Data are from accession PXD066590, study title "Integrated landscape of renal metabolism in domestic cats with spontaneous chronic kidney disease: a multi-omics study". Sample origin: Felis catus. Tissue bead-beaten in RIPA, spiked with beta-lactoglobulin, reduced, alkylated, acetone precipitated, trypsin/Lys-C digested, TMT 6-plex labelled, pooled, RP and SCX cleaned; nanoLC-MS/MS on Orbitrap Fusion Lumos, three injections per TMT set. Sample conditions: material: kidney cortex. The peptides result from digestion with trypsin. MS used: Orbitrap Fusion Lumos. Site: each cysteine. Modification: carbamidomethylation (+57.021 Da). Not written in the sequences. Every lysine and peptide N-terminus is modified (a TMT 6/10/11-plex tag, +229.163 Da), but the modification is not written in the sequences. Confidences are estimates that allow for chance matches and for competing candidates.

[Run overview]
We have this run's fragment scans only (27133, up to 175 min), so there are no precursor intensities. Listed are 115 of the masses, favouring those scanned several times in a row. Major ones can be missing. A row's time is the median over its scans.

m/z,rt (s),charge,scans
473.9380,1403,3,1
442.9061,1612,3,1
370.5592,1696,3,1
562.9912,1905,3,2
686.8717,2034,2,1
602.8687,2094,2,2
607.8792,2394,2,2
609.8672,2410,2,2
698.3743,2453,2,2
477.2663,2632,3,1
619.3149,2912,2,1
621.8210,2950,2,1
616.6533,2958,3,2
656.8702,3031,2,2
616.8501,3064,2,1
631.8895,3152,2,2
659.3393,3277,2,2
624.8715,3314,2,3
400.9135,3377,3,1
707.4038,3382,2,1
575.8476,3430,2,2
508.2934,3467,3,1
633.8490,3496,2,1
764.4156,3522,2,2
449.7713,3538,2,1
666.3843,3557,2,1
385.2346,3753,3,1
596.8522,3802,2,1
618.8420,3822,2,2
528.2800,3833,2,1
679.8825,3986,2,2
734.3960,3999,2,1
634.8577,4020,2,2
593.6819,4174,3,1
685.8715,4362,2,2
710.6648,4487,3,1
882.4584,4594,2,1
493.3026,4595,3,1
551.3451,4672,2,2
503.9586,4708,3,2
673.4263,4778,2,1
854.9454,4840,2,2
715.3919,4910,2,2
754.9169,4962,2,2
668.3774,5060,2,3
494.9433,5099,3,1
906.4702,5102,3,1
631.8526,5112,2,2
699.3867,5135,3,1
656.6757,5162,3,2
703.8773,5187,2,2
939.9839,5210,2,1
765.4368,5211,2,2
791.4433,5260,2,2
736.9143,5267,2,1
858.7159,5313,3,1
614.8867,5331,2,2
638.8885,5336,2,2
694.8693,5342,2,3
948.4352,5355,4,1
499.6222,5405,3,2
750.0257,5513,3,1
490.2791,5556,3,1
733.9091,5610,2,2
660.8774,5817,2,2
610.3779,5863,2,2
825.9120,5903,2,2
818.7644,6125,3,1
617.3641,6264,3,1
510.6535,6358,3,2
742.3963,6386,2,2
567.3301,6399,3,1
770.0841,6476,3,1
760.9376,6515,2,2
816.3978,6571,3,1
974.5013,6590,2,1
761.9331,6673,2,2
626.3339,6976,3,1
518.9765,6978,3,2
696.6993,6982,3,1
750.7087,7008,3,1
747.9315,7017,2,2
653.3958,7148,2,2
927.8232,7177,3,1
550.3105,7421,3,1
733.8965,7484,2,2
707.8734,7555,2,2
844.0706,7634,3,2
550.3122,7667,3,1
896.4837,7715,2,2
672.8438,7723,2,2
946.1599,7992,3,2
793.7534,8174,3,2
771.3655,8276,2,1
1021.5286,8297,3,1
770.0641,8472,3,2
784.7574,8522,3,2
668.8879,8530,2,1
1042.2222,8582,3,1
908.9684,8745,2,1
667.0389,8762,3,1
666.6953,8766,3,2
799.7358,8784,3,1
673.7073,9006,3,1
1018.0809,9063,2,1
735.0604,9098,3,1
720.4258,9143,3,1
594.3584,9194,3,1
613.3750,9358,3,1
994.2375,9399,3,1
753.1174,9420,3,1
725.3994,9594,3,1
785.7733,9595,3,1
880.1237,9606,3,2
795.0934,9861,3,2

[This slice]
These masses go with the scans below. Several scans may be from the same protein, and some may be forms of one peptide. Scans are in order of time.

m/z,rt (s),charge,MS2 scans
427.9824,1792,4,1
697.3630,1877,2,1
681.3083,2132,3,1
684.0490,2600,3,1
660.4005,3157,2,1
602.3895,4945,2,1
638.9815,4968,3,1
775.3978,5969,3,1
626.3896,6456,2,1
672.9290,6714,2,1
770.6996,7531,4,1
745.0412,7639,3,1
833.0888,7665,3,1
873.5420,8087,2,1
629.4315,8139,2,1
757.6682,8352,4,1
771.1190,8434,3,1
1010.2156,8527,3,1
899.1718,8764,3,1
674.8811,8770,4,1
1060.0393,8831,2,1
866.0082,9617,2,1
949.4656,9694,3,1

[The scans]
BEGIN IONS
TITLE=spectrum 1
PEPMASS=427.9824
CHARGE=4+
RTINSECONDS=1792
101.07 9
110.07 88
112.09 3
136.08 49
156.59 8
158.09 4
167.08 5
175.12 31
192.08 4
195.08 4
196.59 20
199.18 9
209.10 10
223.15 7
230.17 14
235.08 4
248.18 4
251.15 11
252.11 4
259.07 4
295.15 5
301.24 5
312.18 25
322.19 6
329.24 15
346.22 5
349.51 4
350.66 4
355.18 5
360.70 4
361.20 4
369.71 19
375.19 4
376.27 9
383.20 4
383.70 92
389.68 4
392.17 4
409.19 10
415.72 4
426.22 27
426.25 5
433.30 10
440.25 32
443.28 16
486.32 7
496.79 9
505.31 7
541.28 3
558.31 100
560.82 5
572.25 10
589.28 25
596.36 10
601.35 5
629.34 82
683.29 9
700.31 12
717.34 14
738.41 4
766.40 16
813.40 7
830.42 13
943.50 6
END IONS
Candidate: VNDAHLLQYNHR (firm, 99%)
Ion assignments: immonium Q 101.07, immonium H 110.07, immonium R-17 112.09, immonium Y 136.08, y2(2+) 156.59, y1-17 158.09, y1 175.12, internal AH 209.10, internal HL-28 223.15, cleaved tag 230.17, internal HL 251.15, internal NH 252.11, a1 301.24, y2 312.18, internal AHL 322.19, b1 329.24, y5-17(2+) 350.66, b5-17(2+) 375.19, b5(2+) 383.70, y3-17 409.19, y6(2+) 415.72, y3 426.22, b2-17 426.25, b6(2+) 440.25, b2 443.28, b7(2+) 496.79, b3-17 541.28, b3 558.31, b8(2+) 560.82, y4-17 572.25, y4 589.28, a4 601.35, b4 629.34, y5-17 700.31, y5 717.34, a5 738.41, b5 766.40, y6-17 813.40, y6 830.42, y7 943.50

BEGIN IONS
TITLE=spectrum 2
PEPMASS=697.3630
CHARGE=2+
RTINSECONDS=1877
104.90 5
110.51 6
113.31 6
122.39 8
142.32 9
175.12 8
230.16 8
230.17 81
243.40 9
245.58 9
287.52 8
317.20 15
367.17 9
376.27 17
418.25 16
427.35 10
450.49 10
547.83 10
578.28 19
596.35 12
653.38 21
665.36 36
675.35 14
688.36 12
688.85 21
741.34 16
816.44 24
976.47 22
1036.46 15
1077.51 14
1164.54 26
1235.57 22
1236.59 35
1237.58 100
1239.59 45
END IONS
Candidate: STCYGGYK (firm, 99%)
Ion assignments: cleaved tag 230.17, b1 317.20, y1 376.27, b2 418.25, b3 578.28, y3 596.35, y4 653.38, precursor-18(2+) 688.36, precursor-17(2+) 688.85, b4 741.34, y5 816.44, y6 976.47, y7 1077.51

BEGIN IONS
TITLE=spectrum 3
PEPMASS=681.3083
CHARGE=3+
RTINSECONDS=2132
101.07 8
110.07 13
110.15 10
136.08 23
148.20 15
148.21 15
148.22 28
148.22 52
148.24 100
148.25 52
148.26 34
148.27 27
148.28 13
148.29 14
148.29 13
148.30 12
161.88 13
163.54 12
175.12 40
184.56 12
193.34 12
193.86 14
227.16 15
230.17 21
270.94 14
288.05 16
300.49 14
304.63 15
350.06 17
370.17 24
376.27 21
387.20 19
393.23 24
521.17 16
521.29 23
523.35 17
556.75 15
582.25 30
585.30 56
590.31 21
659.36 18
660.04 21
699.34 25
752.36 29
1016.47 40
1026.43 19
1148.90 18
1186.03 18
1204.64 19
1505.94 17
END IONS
Candidate: YQCACNPGYNPTPDR (firm, 99%)
Ion assignments: immonium Q 101.07, immonium Y 136.08, y1 175.12, cleaved tag 230.17, y3-17 370.17, y3 387.20, b1 393.23, b2 521.29, y5 585.30, y6 699.34, b4 752.36, y9 1016.47, b6 1026.43

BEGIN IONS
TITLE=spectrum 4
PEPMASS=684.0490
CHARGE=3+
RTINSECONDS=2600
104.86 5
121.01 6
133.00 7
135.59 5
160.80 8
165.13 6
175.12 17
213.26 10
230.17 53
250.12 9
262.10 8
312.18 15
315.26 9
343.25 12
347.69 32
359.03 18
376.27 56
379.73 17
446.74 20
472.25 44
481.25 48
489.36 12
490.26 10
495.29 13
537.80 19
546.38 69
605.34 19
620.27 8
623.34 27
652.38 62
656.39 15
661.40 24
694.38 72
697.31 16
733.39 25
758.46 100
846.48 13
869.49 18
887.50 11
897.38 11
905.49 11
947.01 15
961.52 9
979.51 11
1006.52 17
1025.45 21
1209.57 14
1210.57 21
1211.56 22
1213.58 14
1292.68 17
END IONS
Candidate: HQQAPTSLAEPDGLK (firm, 99%)
Ion assignments: cleaved tag 230.17, b3(2+) 312.18, b4(2+) 347.69, y1 376.27, y5(2+) 379.73, b6(2+) 446.74, b7-18(2+) 481.25, y2 489.36, b7(2+) 490.26, b2 495.29, b8-18(2+) 537.80, y3 546.38, b3-18 605.34, b3 623.34, y4 661.40, b4 694.38, y5 758.46, y6-18 869.49, y6 887.50, b7 979.51, b10 1292.68

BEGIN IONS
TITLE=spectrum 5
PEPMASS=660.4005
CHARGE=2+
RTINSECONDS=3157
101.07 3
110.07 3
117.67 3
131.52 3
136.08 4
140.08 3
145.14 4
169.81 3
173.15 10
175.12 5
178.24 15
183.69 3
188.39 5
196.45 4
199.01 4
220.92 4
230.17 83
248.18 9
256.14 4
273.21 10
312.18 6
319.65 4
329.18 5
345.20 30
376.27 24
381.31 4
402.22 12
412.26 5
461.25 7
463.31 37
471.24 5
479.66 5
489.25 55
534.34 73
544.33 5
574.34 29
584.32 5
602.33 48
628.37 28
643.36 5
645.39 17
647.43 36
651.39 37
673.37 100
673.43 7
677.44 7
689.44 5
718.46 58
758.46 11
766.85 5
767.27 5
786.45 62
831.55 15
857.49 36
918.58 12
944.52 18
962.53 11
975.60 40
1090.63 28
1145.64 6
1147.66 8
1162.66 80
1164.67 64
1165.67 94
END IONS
Candidate: DGSIAIASK (firm, 99%)
Ion assignments: cleaved tag 230.17, internal GSIA 329.18, b1 345.20, y1 376.27, b2 402.22, a3 461.25, y2 463.31, b3-18 471.24, b3 489.25, y3 534.34, a4 574.34, b4-18 584.32, b4 602.33, y4 647.43, precursor-18(2+) 651.39, b5 673.37, y5 718.46, a6 758.46, b6 786.45, y6 831.55, b7 857.49, y7 918.58, b8 944.52, y8 975.60

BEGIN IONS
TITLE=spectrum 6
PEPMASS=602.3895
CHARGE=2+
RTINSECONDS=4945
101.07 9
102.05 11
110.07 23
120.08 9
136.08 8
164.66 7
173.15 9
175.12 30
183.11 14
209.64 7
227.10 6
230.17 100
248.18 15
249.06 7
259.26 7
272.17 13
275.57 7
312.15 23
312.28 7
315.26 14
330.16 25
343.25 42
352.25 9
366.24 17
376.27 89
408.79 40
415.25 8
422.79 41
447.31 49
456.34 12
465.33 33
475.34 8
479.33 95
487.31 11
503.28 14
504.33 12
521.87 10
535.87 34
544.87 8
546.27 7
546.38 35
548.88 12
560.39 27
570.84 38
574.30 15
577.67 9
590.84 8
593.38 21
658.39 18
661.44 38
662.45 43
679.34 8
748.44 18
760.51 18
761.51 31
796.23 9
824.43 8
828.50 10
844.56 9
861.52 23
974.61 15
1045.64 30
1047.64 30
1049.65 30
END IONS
Candidate: IISDGLK (fair, 65%)
Ion assignments: cleaved tag 230.17, a1 315.26, b1 343.25, y1 376.27, b2 456.34, y3 546.38, precursor-18(2+) 593.38, b4 658.39, y5 748.44, b6 828.50, y6 861.52

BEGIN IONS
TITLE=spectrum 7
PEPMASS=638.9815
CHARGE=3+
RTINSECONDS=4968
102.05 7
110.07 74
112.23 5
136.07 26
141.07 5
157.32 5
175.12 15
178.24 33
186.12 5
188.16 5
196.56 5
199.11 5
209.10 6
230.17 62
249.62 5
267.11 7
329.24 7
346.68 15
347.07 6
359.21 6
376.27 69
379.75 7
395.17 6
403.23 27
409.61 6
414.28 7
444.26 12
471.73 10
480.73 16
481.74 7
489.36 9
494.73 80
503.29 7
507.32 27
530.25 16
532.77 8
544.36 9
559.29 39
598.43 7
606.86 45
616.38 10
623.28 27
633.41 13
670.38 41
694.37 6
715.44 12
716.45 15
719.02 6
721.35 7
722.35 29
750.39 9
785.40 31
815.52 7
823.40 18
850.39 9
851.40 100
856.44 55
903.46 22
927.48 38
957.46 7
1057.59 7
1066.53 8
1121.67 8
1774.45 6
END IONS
Candidate: VDDYEHAADYMK (firm, 99%)
Ion assignments: immonium E 102.05, immonium H 110.07, immonium Y 136.07, internal HA 209.10, cleaved tag 230.17, internal EH 267.11, b1 329.24, y1 376.27, internal HAAD 395.17, b2 444.26, b6(2+) 494.73, y2 507.32, b7(2+) 530.25, y7(2+) 532.77, b3 559.29, b9(2+) 623.28, y3 670.38, a4 694.37, b4 722.35, y4 785.40, a5 823.40, b5 851.40, y5 856.44, y6 927.48

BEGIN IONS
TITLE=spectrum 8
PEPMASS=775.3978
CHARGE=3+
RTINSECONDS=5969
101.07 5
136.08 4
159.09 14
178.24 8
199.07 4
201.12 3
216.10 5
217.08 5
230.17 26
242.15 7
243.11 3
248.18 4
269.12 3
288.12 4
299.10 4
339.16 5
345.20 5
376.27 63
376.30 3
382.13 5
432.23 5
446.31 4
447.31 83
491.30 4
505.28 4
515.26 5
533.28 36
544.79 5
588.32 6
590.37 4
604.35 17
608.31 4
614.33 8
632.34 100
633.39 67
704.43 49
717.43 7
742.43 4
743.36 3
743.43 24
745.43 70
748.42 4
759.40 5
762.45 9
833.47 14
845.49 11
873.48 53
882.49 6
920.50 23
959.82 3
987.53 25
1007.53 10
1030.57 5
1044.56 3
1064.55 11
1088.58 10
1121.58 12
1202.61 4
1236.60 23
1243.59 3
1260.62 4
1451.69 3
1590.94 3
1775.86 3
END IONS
Candidate: DSTVLQNTN(+0.98)GGSSEAWAK (good, 90%)
Ion assignments: immonium Q 101.07, immonium W 159.09, internal TN(+0.98)-18 199.07, internal TV 201.12, internal NT 216.10, internal TN(+0.98) 217.08, cleaved tag 230.17, internal LQ 242.15, internal QN 243.11, internal SEA 288.12, b1 345.20, y1 376.27, b2 432.23, y2 447.31, a3 505.28, b3-18 515.26, b3 533.28, a4 604.35, b4-18 614.33, b4 632.34, y3 633.39, y4 704.43, a5 717.43, b5 745.43, y5 833.47, a6 845.49, b6 873.48, y6 920.50, b7 987.53, y7 1007.53, y8 1064.55, b8 1088.58, y9 1121.58, y10 1236.60, b10-17 1243.59, b10 1260.62, y12 1451.69

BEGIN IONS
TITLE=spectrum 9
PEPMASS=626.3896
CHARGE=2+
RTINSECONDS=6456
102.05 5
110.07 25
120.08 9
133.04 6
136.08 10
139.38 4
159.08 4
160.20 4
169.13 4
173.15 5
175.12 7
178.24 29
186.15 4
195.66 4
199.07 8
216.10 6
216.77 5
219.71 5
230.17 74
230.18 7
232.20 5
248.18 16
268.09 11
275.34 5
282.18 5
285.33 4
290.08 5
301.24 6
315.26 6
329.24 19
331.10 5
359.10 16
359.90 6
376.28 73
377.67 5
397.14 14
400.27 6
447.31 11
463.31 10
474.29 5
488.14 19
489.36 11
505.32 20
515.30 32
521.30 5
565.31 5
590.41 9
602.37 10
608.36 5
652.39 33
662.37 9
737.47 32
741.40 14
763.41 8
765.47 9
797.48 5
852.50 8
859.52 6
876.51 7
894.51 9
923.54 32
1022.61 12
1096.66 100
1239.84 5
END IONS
Candidate: VADFTLK (firm, 99%)
Ion assignments: immonium F 120.08, cleaved tag 230.17, a1 301.24, b1 329.24, y1 376.28, b2 400.27, y2 489.36, b3 515.30, y3 590.41, b4 662.37, y4 737.47, b5 763.41, y5 852.50, b6 876.51, y6 923.54

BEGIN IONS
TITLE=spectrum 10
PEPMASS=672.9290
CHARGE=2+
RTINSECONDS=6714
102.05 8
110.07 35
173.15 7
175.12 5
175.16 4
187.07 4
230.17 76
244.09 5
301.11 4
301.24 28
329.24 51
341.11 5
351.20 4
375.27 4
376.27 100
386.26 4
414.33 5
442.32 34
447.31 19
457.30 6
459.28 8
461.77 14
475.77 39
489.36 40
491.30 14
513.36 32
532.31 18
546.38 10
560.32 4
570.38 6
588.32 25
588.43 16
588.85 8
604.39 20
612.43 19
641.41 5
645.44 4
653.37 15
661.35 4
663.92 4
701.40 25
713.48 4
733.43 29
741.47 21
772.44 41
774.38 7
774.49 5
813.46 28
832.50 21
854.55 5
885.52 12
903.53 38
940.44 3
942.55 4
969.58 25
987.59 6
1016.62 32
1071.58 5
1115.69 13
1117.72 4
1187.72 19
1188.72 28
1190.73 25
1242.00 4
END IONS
Candidate: VIAVELDK (firm, 99%)
Ion assignments: immonium E 102.05, cleaved tag 230.17, a1 301.24, b1 329.24, y1 376.27, a2 414.33, b2 442.32, y2 491.30, b3 513.36, y3 604.39, b4 612.43, precursor-18(2+) 663.92, a5 713.48, y4 733.43, b5 741.47, y5 832.50, b6 854.55, y6-18 885.52, y6 903.53, b7 969.58, y7 1016.62

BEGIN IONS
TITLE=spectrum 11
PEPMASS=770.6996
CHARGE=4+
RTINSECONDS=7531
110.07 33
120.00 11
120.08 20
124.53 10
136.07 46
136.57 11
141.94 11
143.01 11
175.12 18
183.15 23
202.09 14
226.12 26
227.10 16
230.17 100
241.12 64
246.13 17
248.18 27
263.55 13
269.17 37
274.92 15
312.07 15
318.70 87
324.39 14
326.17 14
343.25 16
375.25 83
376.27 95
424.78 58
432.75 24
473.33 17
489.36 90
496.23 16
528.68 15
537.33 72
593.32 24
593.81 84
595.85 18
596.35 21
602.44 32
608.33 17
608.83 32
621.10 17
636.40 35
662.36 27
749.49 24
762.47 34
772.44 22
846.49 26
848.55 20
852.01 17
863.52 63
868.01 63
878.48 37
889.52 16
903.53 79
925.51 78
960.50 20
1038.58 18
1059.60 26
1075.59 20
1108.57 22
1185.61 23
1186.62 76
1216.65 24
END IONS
Candidate: LGHVLVVDEADKAPTNVTCILK (firm, 99%)
Ion assignments: immonium H 110.07, cleaved tag 230.17, b3(2+) 269.17, b4(2+) 318.70, b1 343.25, b5(2+) 375.25, y1 376.27, b6(2+) 424.78, y2 489.36, b3 537.33, b9(2+) 596.35, y3 602.44, b4 636.40, b5 749.49, y4 762.47, y5-17 846.49, b6 848.55, y11(2+) 852.01, y5 863.52, b12(2+) 868.01, b13(2+) 903.53, b16(2+) 1059.60

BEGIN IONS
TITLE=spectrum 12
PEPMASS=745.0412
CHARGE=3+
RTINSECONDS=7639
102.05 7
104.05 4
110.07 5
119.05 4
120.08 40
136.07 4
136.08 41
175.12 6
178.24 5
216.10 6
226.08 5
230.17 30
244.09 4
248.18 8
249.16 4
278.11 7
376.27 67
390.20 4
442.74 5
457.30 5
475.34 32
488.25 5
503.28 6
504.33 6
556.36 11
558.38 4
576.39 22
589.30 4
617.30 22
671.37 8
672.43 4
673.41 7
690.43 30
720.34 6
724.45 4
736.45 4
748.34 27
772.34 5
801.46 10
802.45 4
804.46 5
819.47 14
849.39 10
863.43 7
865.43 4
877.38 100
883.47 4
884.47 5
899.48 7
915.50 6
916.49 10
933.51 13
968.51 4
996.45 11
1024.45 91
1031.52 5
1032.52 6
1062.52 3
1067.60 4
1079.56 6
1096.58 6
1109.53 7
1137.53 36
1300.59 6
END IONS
Candidate: EEEMEFLYNENTVK (firm, 99%)
Ion assignments: immonium E 102.05, immonium M 104.05, immonium F 120.08, immonium Y 136.08, internal NT 216.10, internal NE-18 226.08, cleaved tag 230.17, internal NE 244.09, internal YN 278.11, y1 376.27, internal EFL 390.20, y2 475.34, b2 488.25, y3-18 558.38, y3 576.39, a3 589.30, b3 617.30, y4-18 672.43, y4-17 673.41, y4 690.43, a4 720.34, b4 748.34, y5-18 801.46, y5-17 802.45, y5 819.47, a5 849.39, b5 877.38, y6-18 915.50, y6-17 916.49, y6 933.51, a6 996.45, b6 1024.45, y7-17 1079.56, y7 1096.58, a7 1109.53, b7 1137.53, b8 1300.59

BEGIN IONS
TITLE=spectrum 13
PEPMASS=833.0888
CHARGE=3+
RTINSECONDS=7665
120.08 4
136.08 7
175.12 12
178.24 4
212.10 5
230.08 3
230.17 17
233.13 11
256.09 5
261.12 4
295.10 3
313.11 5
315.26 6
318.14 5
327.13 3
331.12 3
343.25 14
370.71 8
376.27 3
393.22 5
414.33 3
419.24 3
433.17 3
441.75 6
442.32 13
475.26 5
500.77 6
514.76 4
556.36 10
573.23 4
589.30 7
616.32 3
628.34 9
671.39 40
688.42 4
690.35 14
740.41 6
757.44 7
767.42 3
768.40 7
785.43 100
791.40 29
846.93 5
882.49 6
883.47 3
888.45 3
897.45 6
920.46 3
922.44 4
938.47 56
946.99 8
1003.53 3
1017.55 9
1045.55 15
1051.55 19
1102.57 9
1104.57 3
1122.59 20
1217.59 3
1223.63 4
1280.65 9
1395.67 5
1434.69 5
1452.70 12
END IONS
Candidate: IVNDNPYGN(+0.98)GTAIFTTNGATAR (tentative, 40%)
Ion assignments: immonium F 120.08, immonium Y 136.08, y1 175.12, internal NP 212.10, internal ND 230.08, cleaved tag 230.17, internal PY-28 233.13, internal PY 261.12, a1 315.26, internal PYG 318.14, internal DNP 327.13, internal GN(+0.98)GT 331.12, b1 343.25, a2 414.33, internal PYGN(+0.98) 433.17, b2 442.32, y5 475.26, b3 556.36, y6 589.30, b4 671.39, y7 690.35, a5 757.44, b5-18 767.42, b5-17 768.40, b5 785.43, y8 791.40, b6 882.49, y9-18 920.46, y9 938.47, a7 1017.55, b7 1045.55, y10 1051.55, b8 1102.57, y11-18 1104.57, y11 1122.59, b9 1217.59, y12 1223.63, y13 1280.65, y14 1395.67, y15-18 1434.69, y15 1452.70

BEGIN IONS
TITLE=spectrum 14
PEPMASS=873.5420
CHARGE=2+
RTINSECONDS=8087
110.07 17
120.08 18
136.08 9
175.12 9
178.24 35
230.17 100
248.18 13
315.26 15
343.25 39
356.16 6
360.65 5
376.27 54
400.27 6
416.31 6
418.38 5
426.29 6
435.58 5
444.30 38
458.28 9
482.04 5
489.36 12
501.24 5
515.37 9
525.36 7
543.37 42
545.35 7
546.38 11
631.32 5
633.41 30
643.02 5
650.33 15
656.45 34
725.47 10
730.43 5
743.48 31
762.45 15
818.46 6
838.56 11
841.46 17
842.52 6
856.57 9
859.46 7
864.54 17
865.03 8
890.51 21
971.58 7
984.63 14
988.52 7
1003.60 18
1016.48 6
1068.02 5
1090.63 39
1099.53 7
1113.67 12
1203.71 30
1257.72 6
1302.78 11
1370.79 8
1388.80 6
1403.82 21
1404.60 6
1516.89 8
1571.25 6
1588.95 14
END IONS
Candidate: LTVLSLQESGLK (firm, 99%)
Ion assignments: cleaved tag 230.17, a1 315.26, b1 343.25, y1 376.27, a2 416.31, b2-18 426.29, b2 444.30, y2 489.36, a3 515.37, b3-18 525.36, b3 543.37, y3 546.38, y4 633.41, b4 656.45, b5-18 725.47, b5 743.48, y5 762.45, b6-18 838.56, b6 856.57, precursor-18(2+) 864.54, precursor-17(2+) 865.03, y6 890.51, b7 984.63, y7 1003.60, y8 1090.63, b8 1113.67, y9 1203.71, b10 1257.72, y10 1302.78, b11 1370.79, y11 1403.82

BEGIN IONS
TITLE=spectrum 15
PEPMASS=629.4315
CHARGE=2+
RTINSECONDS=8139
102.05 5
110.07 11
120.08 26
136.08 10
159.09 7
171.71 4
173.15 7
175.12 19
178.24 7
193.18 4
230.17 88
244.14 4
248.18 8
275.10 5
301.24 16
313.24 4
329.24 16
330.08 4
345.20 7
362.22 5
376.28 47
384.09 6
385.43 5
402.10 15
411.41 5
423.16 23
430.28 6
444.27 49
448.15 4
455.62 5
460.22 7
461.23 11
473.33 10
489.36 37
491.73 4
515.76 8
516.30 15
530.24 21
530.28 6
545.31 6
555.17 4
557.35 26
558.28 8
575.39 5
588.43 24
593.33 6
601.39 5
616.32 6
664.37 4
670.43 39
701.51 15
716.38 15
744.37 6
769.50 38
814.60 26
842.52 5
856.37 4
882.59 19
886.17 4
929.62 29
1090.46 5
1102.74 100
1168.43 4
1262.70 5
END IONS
Candidate: VDLLVIK (firm, 99%)
Ion assignments: cleaved tag 230.17, a1 301.24, b1 329.24, y1 376.28, b2 444.27, y2 489.36, b3 557.35, y3 588.43, b4 670.43, y4 701.51, b5 769.50, y5 814.60, b6 882.59, y6 929.62

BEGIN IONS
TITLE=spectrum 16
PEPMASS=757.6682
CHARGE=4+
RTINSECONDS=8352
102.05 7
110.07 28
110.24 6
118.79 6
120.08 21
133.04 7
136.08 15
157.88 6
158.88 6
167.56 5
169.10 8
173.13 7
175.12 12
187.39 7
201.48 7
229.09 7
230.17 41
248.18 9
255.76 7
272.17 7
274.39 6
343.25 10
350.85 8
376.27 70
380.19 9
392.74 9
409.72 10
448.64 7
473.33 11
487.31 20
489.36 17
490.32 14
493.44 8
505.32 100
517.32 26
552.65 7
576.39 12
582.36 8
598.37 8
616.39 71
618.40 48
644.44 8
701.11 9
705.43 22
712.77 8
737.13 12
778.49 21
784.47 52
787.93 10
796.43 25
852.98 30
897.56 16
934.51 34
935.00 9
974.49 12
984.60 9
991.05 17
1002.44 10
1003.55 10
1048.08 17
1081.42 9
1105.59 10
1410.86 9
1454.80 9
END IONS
Candidate: ISSVPAISNNLEHLYLNNNSIEK (firm, 99%)
Ion assignments: immonium E 102.05, immonium H 110.07, immonium Y 136.08, internal PA 169.10, internal NN 229.09, cleaved tag 230.17, b1 343.25, y1 376.27, internal LEH 380.19, y2-18 487.31, y2 505.32, b3 517.32, b4-18 598.37, b4 616.39, y3 618.40, y4 705.43, b6 784.47, b13-17(2+) 787.93, b13(2+) 796.43, b14(2+) 852.98, b7 897.56, b15(2+) 934.51, b15(2+) iso1 935.00, b8 984.60, b16(2+) 991.05, b17(2+) 1048.08, b12 1454.80

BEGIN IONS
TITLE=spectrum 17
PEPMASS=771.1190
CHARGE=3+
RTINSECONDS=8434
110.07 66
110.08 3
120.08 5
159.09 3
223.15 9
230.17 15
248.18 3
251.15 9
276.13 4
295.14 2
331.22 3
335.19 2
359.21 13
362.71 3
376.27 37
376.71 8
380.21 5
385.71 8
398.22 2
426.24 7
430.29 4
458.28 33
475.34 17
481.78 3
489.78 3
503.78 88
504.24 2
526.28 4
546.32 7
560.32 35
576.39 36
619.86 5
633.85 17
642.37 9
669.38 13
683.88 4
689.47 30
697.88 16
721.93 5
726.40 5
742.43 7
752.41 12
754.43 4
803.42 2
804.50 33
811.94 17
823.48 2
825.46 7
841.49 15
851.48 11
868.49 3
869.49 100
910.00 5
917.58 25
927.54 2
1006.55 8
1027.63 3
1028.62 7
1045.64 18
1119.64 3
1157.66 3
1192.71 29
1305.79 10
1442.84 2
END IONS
Candidate: EVPNTVHLFQLDITVK (firm, 99%)
Ion assignments: immonium H 110.07, immonium F 120.08, internal HL-28 223.15, cleaved tag 230.17, internal HL 251.15, internal FQ 276.13, a1 331.22, b1 359.21, y1 376.27, internal HLF 398.22, a2 430.29, b2 458.28, y2 475.34, b7(2+) 503.78, internal FQLD 504.24, internal HLFQ 526.28, b8(2+) 560.32, y3 576.39, b9(2+) 633.85, b4 669.38, y4 689.47, b10(2+) 697.88, y10(2+) 721.93, b5-18 752.41, b11(2+) 754.43, b12-17(2+) 803.42, y5 804.50, b12(2+) 811.94, a6 841.49, b6-18 851.48, b13(2+) 868.49, b6 869.49, b14-18(2+) 910.00, y6 917.58, b7 1006.55, y7-18 1027.63, y7-17 1028.62, y7 1045.64, b8 1119.64, y8 1192.71, y9 1305.79, y10 1442.84

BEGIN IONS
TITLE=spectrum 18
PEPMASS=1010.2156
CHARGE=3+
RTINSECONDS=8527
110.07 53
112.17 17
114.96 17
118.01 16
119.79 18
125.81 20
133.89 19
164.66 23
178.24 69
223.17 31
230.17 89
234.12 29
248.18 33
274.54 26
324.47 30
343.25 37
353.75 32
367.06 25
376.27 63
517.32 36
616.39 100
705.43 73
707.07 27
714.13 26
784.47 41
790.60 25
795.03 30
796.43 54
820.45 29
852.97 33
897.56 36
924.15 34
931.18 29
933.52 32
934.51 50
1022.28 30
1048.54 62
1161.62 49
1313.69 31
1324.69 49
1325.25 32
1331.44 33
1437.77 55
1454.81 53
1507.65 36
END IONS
Candidate: ISSVPAISNNLEHLYLN(+0.98)NNSIEK (tentative, 50%) / ISSVPAISNNLEHLYLNNN(+0.98)SIEK (tentative, 50%)
The fragments leave the site open.
Ion assignments (top candidate): immonium H 110.07, cleaved tag 230.17, b1 343.25, y1 376.27, b3 517.32, b4 616.39, y4 705.43, b6 784.47, b13(2+) 796.43, b14(2+) 852.97, b7 897.56, y6 933.52, b15(2+) 934.51, y7 1048.54, y8 1161.62, y9 1324.69, y10 1437.77, b12 1454.81

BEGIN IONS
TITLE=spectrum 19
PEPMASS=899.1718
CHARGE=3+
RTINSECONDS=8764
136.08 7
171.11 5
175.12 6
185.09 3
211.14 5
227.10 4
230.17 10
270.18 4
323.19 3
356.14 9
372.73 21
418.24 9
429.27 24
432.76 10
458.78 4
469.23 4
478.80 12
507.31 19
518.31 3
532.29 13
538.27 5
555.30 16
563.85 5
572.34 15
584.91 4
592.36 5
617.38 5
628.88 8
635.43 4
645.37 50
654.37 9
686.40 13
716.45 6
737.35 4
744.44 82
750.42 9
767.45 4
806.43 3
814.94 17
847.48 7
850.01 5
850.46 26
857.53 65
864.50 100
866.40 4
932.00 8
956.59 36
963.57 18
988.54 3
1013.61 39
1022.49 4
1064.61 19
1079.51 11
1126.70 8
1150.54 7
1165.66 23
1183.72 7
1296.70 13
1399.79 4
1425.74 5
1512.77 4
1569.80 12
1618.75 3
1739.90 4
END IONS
Candidate: SGGTLVLVGLGSEMTTVPLVHAATR (firm, 99%)
Ion assignments: internal GL 171.11, y1 175.12, internal PL 211.14, cleaved tag 230.17, internal LVG 270.18, y4 418.24, y8(2+) 432.76, internal PLVHA 518.31, b4 532.29, y5-17 538.27, y5 555.30, a5 617.38, b5 645.37, y6 654.37, a6 716.45, b6 744.44, y7-17 750.42, y7 767.45, y8-17 847.48, b7 857.53, y8 864.50, b8 956.59, y9 963.57, b9 1013.61, y10 1064.61, b10 1126.70, y11 1165.66, b11 1183.72, y12 1296.70, b13 1399.79, y13 1425.74, y14 1512.77, y15 1569.80, y17 1739.90

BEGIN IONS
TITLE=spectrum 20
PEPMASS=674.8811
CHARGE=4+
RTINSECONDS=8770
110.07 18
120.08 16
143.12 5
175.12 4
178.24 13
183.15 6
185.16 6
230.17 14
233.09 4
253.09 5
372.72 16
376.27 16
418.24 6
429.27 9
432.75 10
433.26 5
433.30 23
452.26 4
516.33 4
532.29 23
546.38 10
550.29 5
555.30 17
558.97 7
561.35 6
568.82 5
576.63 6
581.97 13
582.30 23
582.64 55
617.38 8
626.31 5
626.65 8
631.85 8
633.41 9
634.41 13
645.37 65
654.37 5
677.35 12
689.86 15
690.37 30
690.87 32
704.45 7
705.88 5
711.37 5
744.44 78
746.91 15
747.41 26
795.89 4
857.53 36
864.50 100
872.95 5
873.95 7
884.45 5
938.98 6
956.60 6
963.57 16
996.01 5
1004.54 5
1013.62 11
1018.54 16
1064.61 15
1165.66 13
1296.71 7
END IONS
Candidate: SGGTLVLVGLGSEMTTVPLVHAATR isolated at M+1 (firm, 99%)
Ion assignments: immonium H 110.07, y1 175.12, cleaved tag 230.17, internal MT 233.09, y4 418.24, y8(2+) 432.75, y8(2+) iso1 433.26, b4 532.29, y5 555.30, a5 617.38, b5 645.37, y6 654.37, b6 744.44, b7 857.53, y8 864.50, b8 956.60, y9 963.57, b9 1013.62, y10 1064.61, y11 1165.66, y12 1296.71

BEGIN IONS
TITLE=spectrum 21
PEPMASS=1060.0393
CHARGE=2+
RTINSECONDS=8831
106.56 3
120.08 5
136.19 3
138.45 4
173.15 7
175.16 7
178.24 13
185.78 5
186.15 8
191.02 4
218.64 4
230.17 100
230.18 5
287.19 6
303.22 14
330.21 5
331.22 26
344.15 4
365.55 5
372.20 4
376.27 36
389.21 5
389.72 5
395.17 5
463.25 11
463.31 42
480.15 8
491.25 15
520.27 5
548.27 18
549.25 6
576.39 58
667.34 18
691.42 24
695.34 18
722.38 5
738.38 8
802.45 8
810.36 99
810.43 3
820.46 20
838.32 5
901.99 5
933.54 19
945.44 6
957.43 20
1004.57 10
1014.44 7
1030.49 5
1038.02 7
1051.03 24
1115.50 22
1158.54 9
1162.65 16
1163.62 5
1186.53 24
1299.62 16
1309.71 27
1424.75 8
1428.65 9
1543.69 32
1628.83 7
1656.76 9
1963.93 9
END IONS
Candidate: TCGFDFTGAIEDISK (firm, 99%)
Ion assignments: immonium F 120.08, cleaved tag 230.17, a1 303.22, b1 331.22, y1 376.27, a2 463.25, y2 463.31, internal CGFD 480.15, b2 491.25, a3 520.27, b3 548.27, y3 576.39, a4 667.34, y4 691.42, b4 695.34, y5-18 802.45, b5 810.36, y5 820.46, y6 933.54, b6 957.43, y7 1004.57, precursor-18(2+) 1051.03, b8 1115.50, a9 1158.54, y9 1162.65, b9 1186.53, b10 1299.62, y10 1309.71, y11 1424.75, b11 1428.65, b12 1543.69, y13 1628.83, b13 1656.76

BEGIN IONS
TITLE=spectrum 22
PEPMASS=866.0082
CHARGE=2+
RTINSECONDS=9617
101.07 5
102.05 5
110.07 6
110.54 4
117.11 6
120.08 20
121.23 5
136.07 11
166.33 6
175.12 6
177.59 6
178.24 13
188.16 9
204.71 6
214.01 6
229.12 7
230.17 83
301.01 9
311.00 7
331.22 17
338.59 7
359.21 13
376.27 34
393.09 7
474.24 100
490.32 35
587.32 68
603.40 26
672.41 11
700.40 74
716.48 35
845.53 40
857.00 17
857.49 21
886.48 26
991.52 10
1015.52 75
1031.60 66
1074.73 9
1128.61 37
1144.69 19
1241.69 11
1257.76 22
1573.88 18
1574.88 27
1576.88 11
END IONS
Candidate: EDLIWELLNK (firm, 99%)
Ion assignments: immonium E 102.05, internal DL 229.12, cleaved tag 230.17, a1 331.22, b1 359.21, y1 376.27, b2 474.24, y2 490.32, b3 587.32, y3 603.40, a4 672.41, b4 700.40, y4 716.48, y5 845.53, precursor-18(2+) 857.00, precursor-17(2+) 857.49, b5 886.48, b6 1015.52, y6 1031.60, b7 1128.61, y7 1144.69, b8 1241.69, y8 1257.76

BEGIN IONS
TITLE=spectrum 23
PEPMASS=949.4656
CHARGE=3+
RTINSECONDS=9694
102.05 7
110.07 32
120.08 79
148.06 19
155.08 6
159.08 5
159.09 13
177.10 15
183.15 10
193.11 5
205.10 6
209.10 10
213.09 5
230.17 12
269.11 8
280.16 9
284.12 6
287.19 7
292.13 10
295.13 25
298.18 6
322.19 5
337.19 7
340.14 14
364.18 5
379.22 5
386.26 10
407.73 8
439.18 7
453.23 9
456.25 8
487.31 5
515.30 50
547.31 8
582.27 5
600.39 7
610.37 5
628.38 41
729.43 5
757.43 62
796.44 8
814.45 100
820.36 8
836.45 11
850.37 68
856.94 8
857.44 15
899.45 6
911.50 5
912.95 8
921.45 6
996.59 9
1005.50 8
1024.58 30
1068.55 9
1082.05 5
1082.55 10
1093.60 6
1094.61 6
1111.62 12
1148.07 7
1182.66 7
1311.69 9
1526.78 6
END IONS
Candidate: GVEIEGPLSAETNWEIAHMISGFE isolated at M+1 (speculative, 30%) / GVEIEGPLSAETN(+0.98)WEIAHMISGFE (speculative, 30%)
Deamidation and a 13C precursor both add about 1 Da.
Ion assignments (top candidate): immonium E 102.05, immonium H 110.07, immonium F 120.08, y1 148.06, internal GP 155.08, internal SA 159.08, immonium W 159.09, internal GF-28 177.10, internal GF 205.10, internal AH 209.10, cleaved tag 230.17, internal HM 269.11, internal PLS-18 280.16, internal EGP 284.12, b1 287.19, internal SGF 292.13, y2 295.13, internal PLS 298.18, internal IAH 322.19, internal AHM 340.14, b2 386.26, y4 439.18, internal IAHM 453.23, a3 487.31, b3 515.30, a4 600.39, b4-18 610.37, b4 628.38, a5 729.43, b5 757.43, b6-18 796.44, b6 814.45, y7 820.36, b7 911.50, a8 996.59, b8 1024.58, b18(2+) 1082.05, b18(2+) iso1 1082.55, b9-18 1093.60, b9-18 iso1 1094.61, b9 1111.62, b10 1182.66, b11 1311.69, b13 1526.78

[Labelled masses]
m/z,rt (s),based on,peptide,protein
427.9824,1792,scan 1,VNDAHLLQYNHR,LGALS3
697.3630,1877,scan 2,STCYGGYK,FBN1
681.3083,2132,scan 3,YQCACNPGYNPTPDR,FBN1
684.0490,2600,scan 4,HQQAPTSLAEPDGLK,UBE1L
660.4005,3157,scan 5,DGSIAIASK,OXCT1
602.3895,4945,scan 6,IISDGLK (uncertain),"POLR2B, if the peptide is right"
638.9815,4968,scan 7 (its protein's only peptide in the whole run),VDDYEHAADYMK,RNMT (rests on one peptide)
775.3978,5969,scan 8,DSTVLQNTN(+0.98)GGSSEAWAK,LTF
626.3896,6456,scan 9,VADFTLK,QPRT
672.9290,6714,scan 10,VIAVELDK,EHHADH
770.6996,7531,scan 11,LGHVLVVDEADKAPTNVTCILK,VWA8
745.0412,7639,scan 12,EEEMEFLYNENTVK,IARS1
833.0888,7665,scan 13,IVNDNPYGN(+0.98)GTAIFTTNGATAR (only a guess),"ALDH6A1, if the peptide is right"
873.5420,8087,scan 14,LTVLSLQESGLK,FLNB
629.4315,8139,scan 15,VDLLVIK,NDUFA6
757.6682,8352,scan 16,ISSVPAISNNLEHLYLNNNSIEK,PRELP
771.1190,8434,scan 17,EVPNTVHLFQLDITVK,NDUFA6
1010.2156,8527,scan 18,ISSVPAISNNLEHLYLN(+0.98)NNSIEK (site uncertain),PRELP
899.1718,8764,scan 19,SGGTLVLVGLGSEMTTVPLVHAATR,SORD
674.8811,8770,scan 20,SGGTLVLVGLGSEMTTVPLVHAATR isolated at M+1,SORD
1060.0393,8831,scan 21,TCGFDFTGAIEDISK,GOT2
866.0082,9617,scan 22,EDLIWELLNK,LTF
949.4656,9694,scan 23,GVEIEGPLSAETNWEIAHMISGFE isolated at M+1 (only a guess),"PSMB4, if the peptide is right"

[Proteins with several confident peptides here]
- Scans 2 and 3: 2 peptides of Fibrillin 1 (FBN1, A0ABI7XLN5). These scans cover residues 659-666 and 1178-1192 of its 2871 residues.
- Scans 8 and 22: 2 peptides of Lactotransferrin (LTF, A0ABI7ZH21). These scans cover residues 283-292 and 564-581 of its 708 residues.
- Scans 15 and 17: 2 peptides of NADH dehydrogenase [ubiquinone] 1 alpha subcomplex subunit 6 (NDUFA6, A0ABI7ZHZ0). These scans cover residues 42-57 and 79-85 of its 128 residues.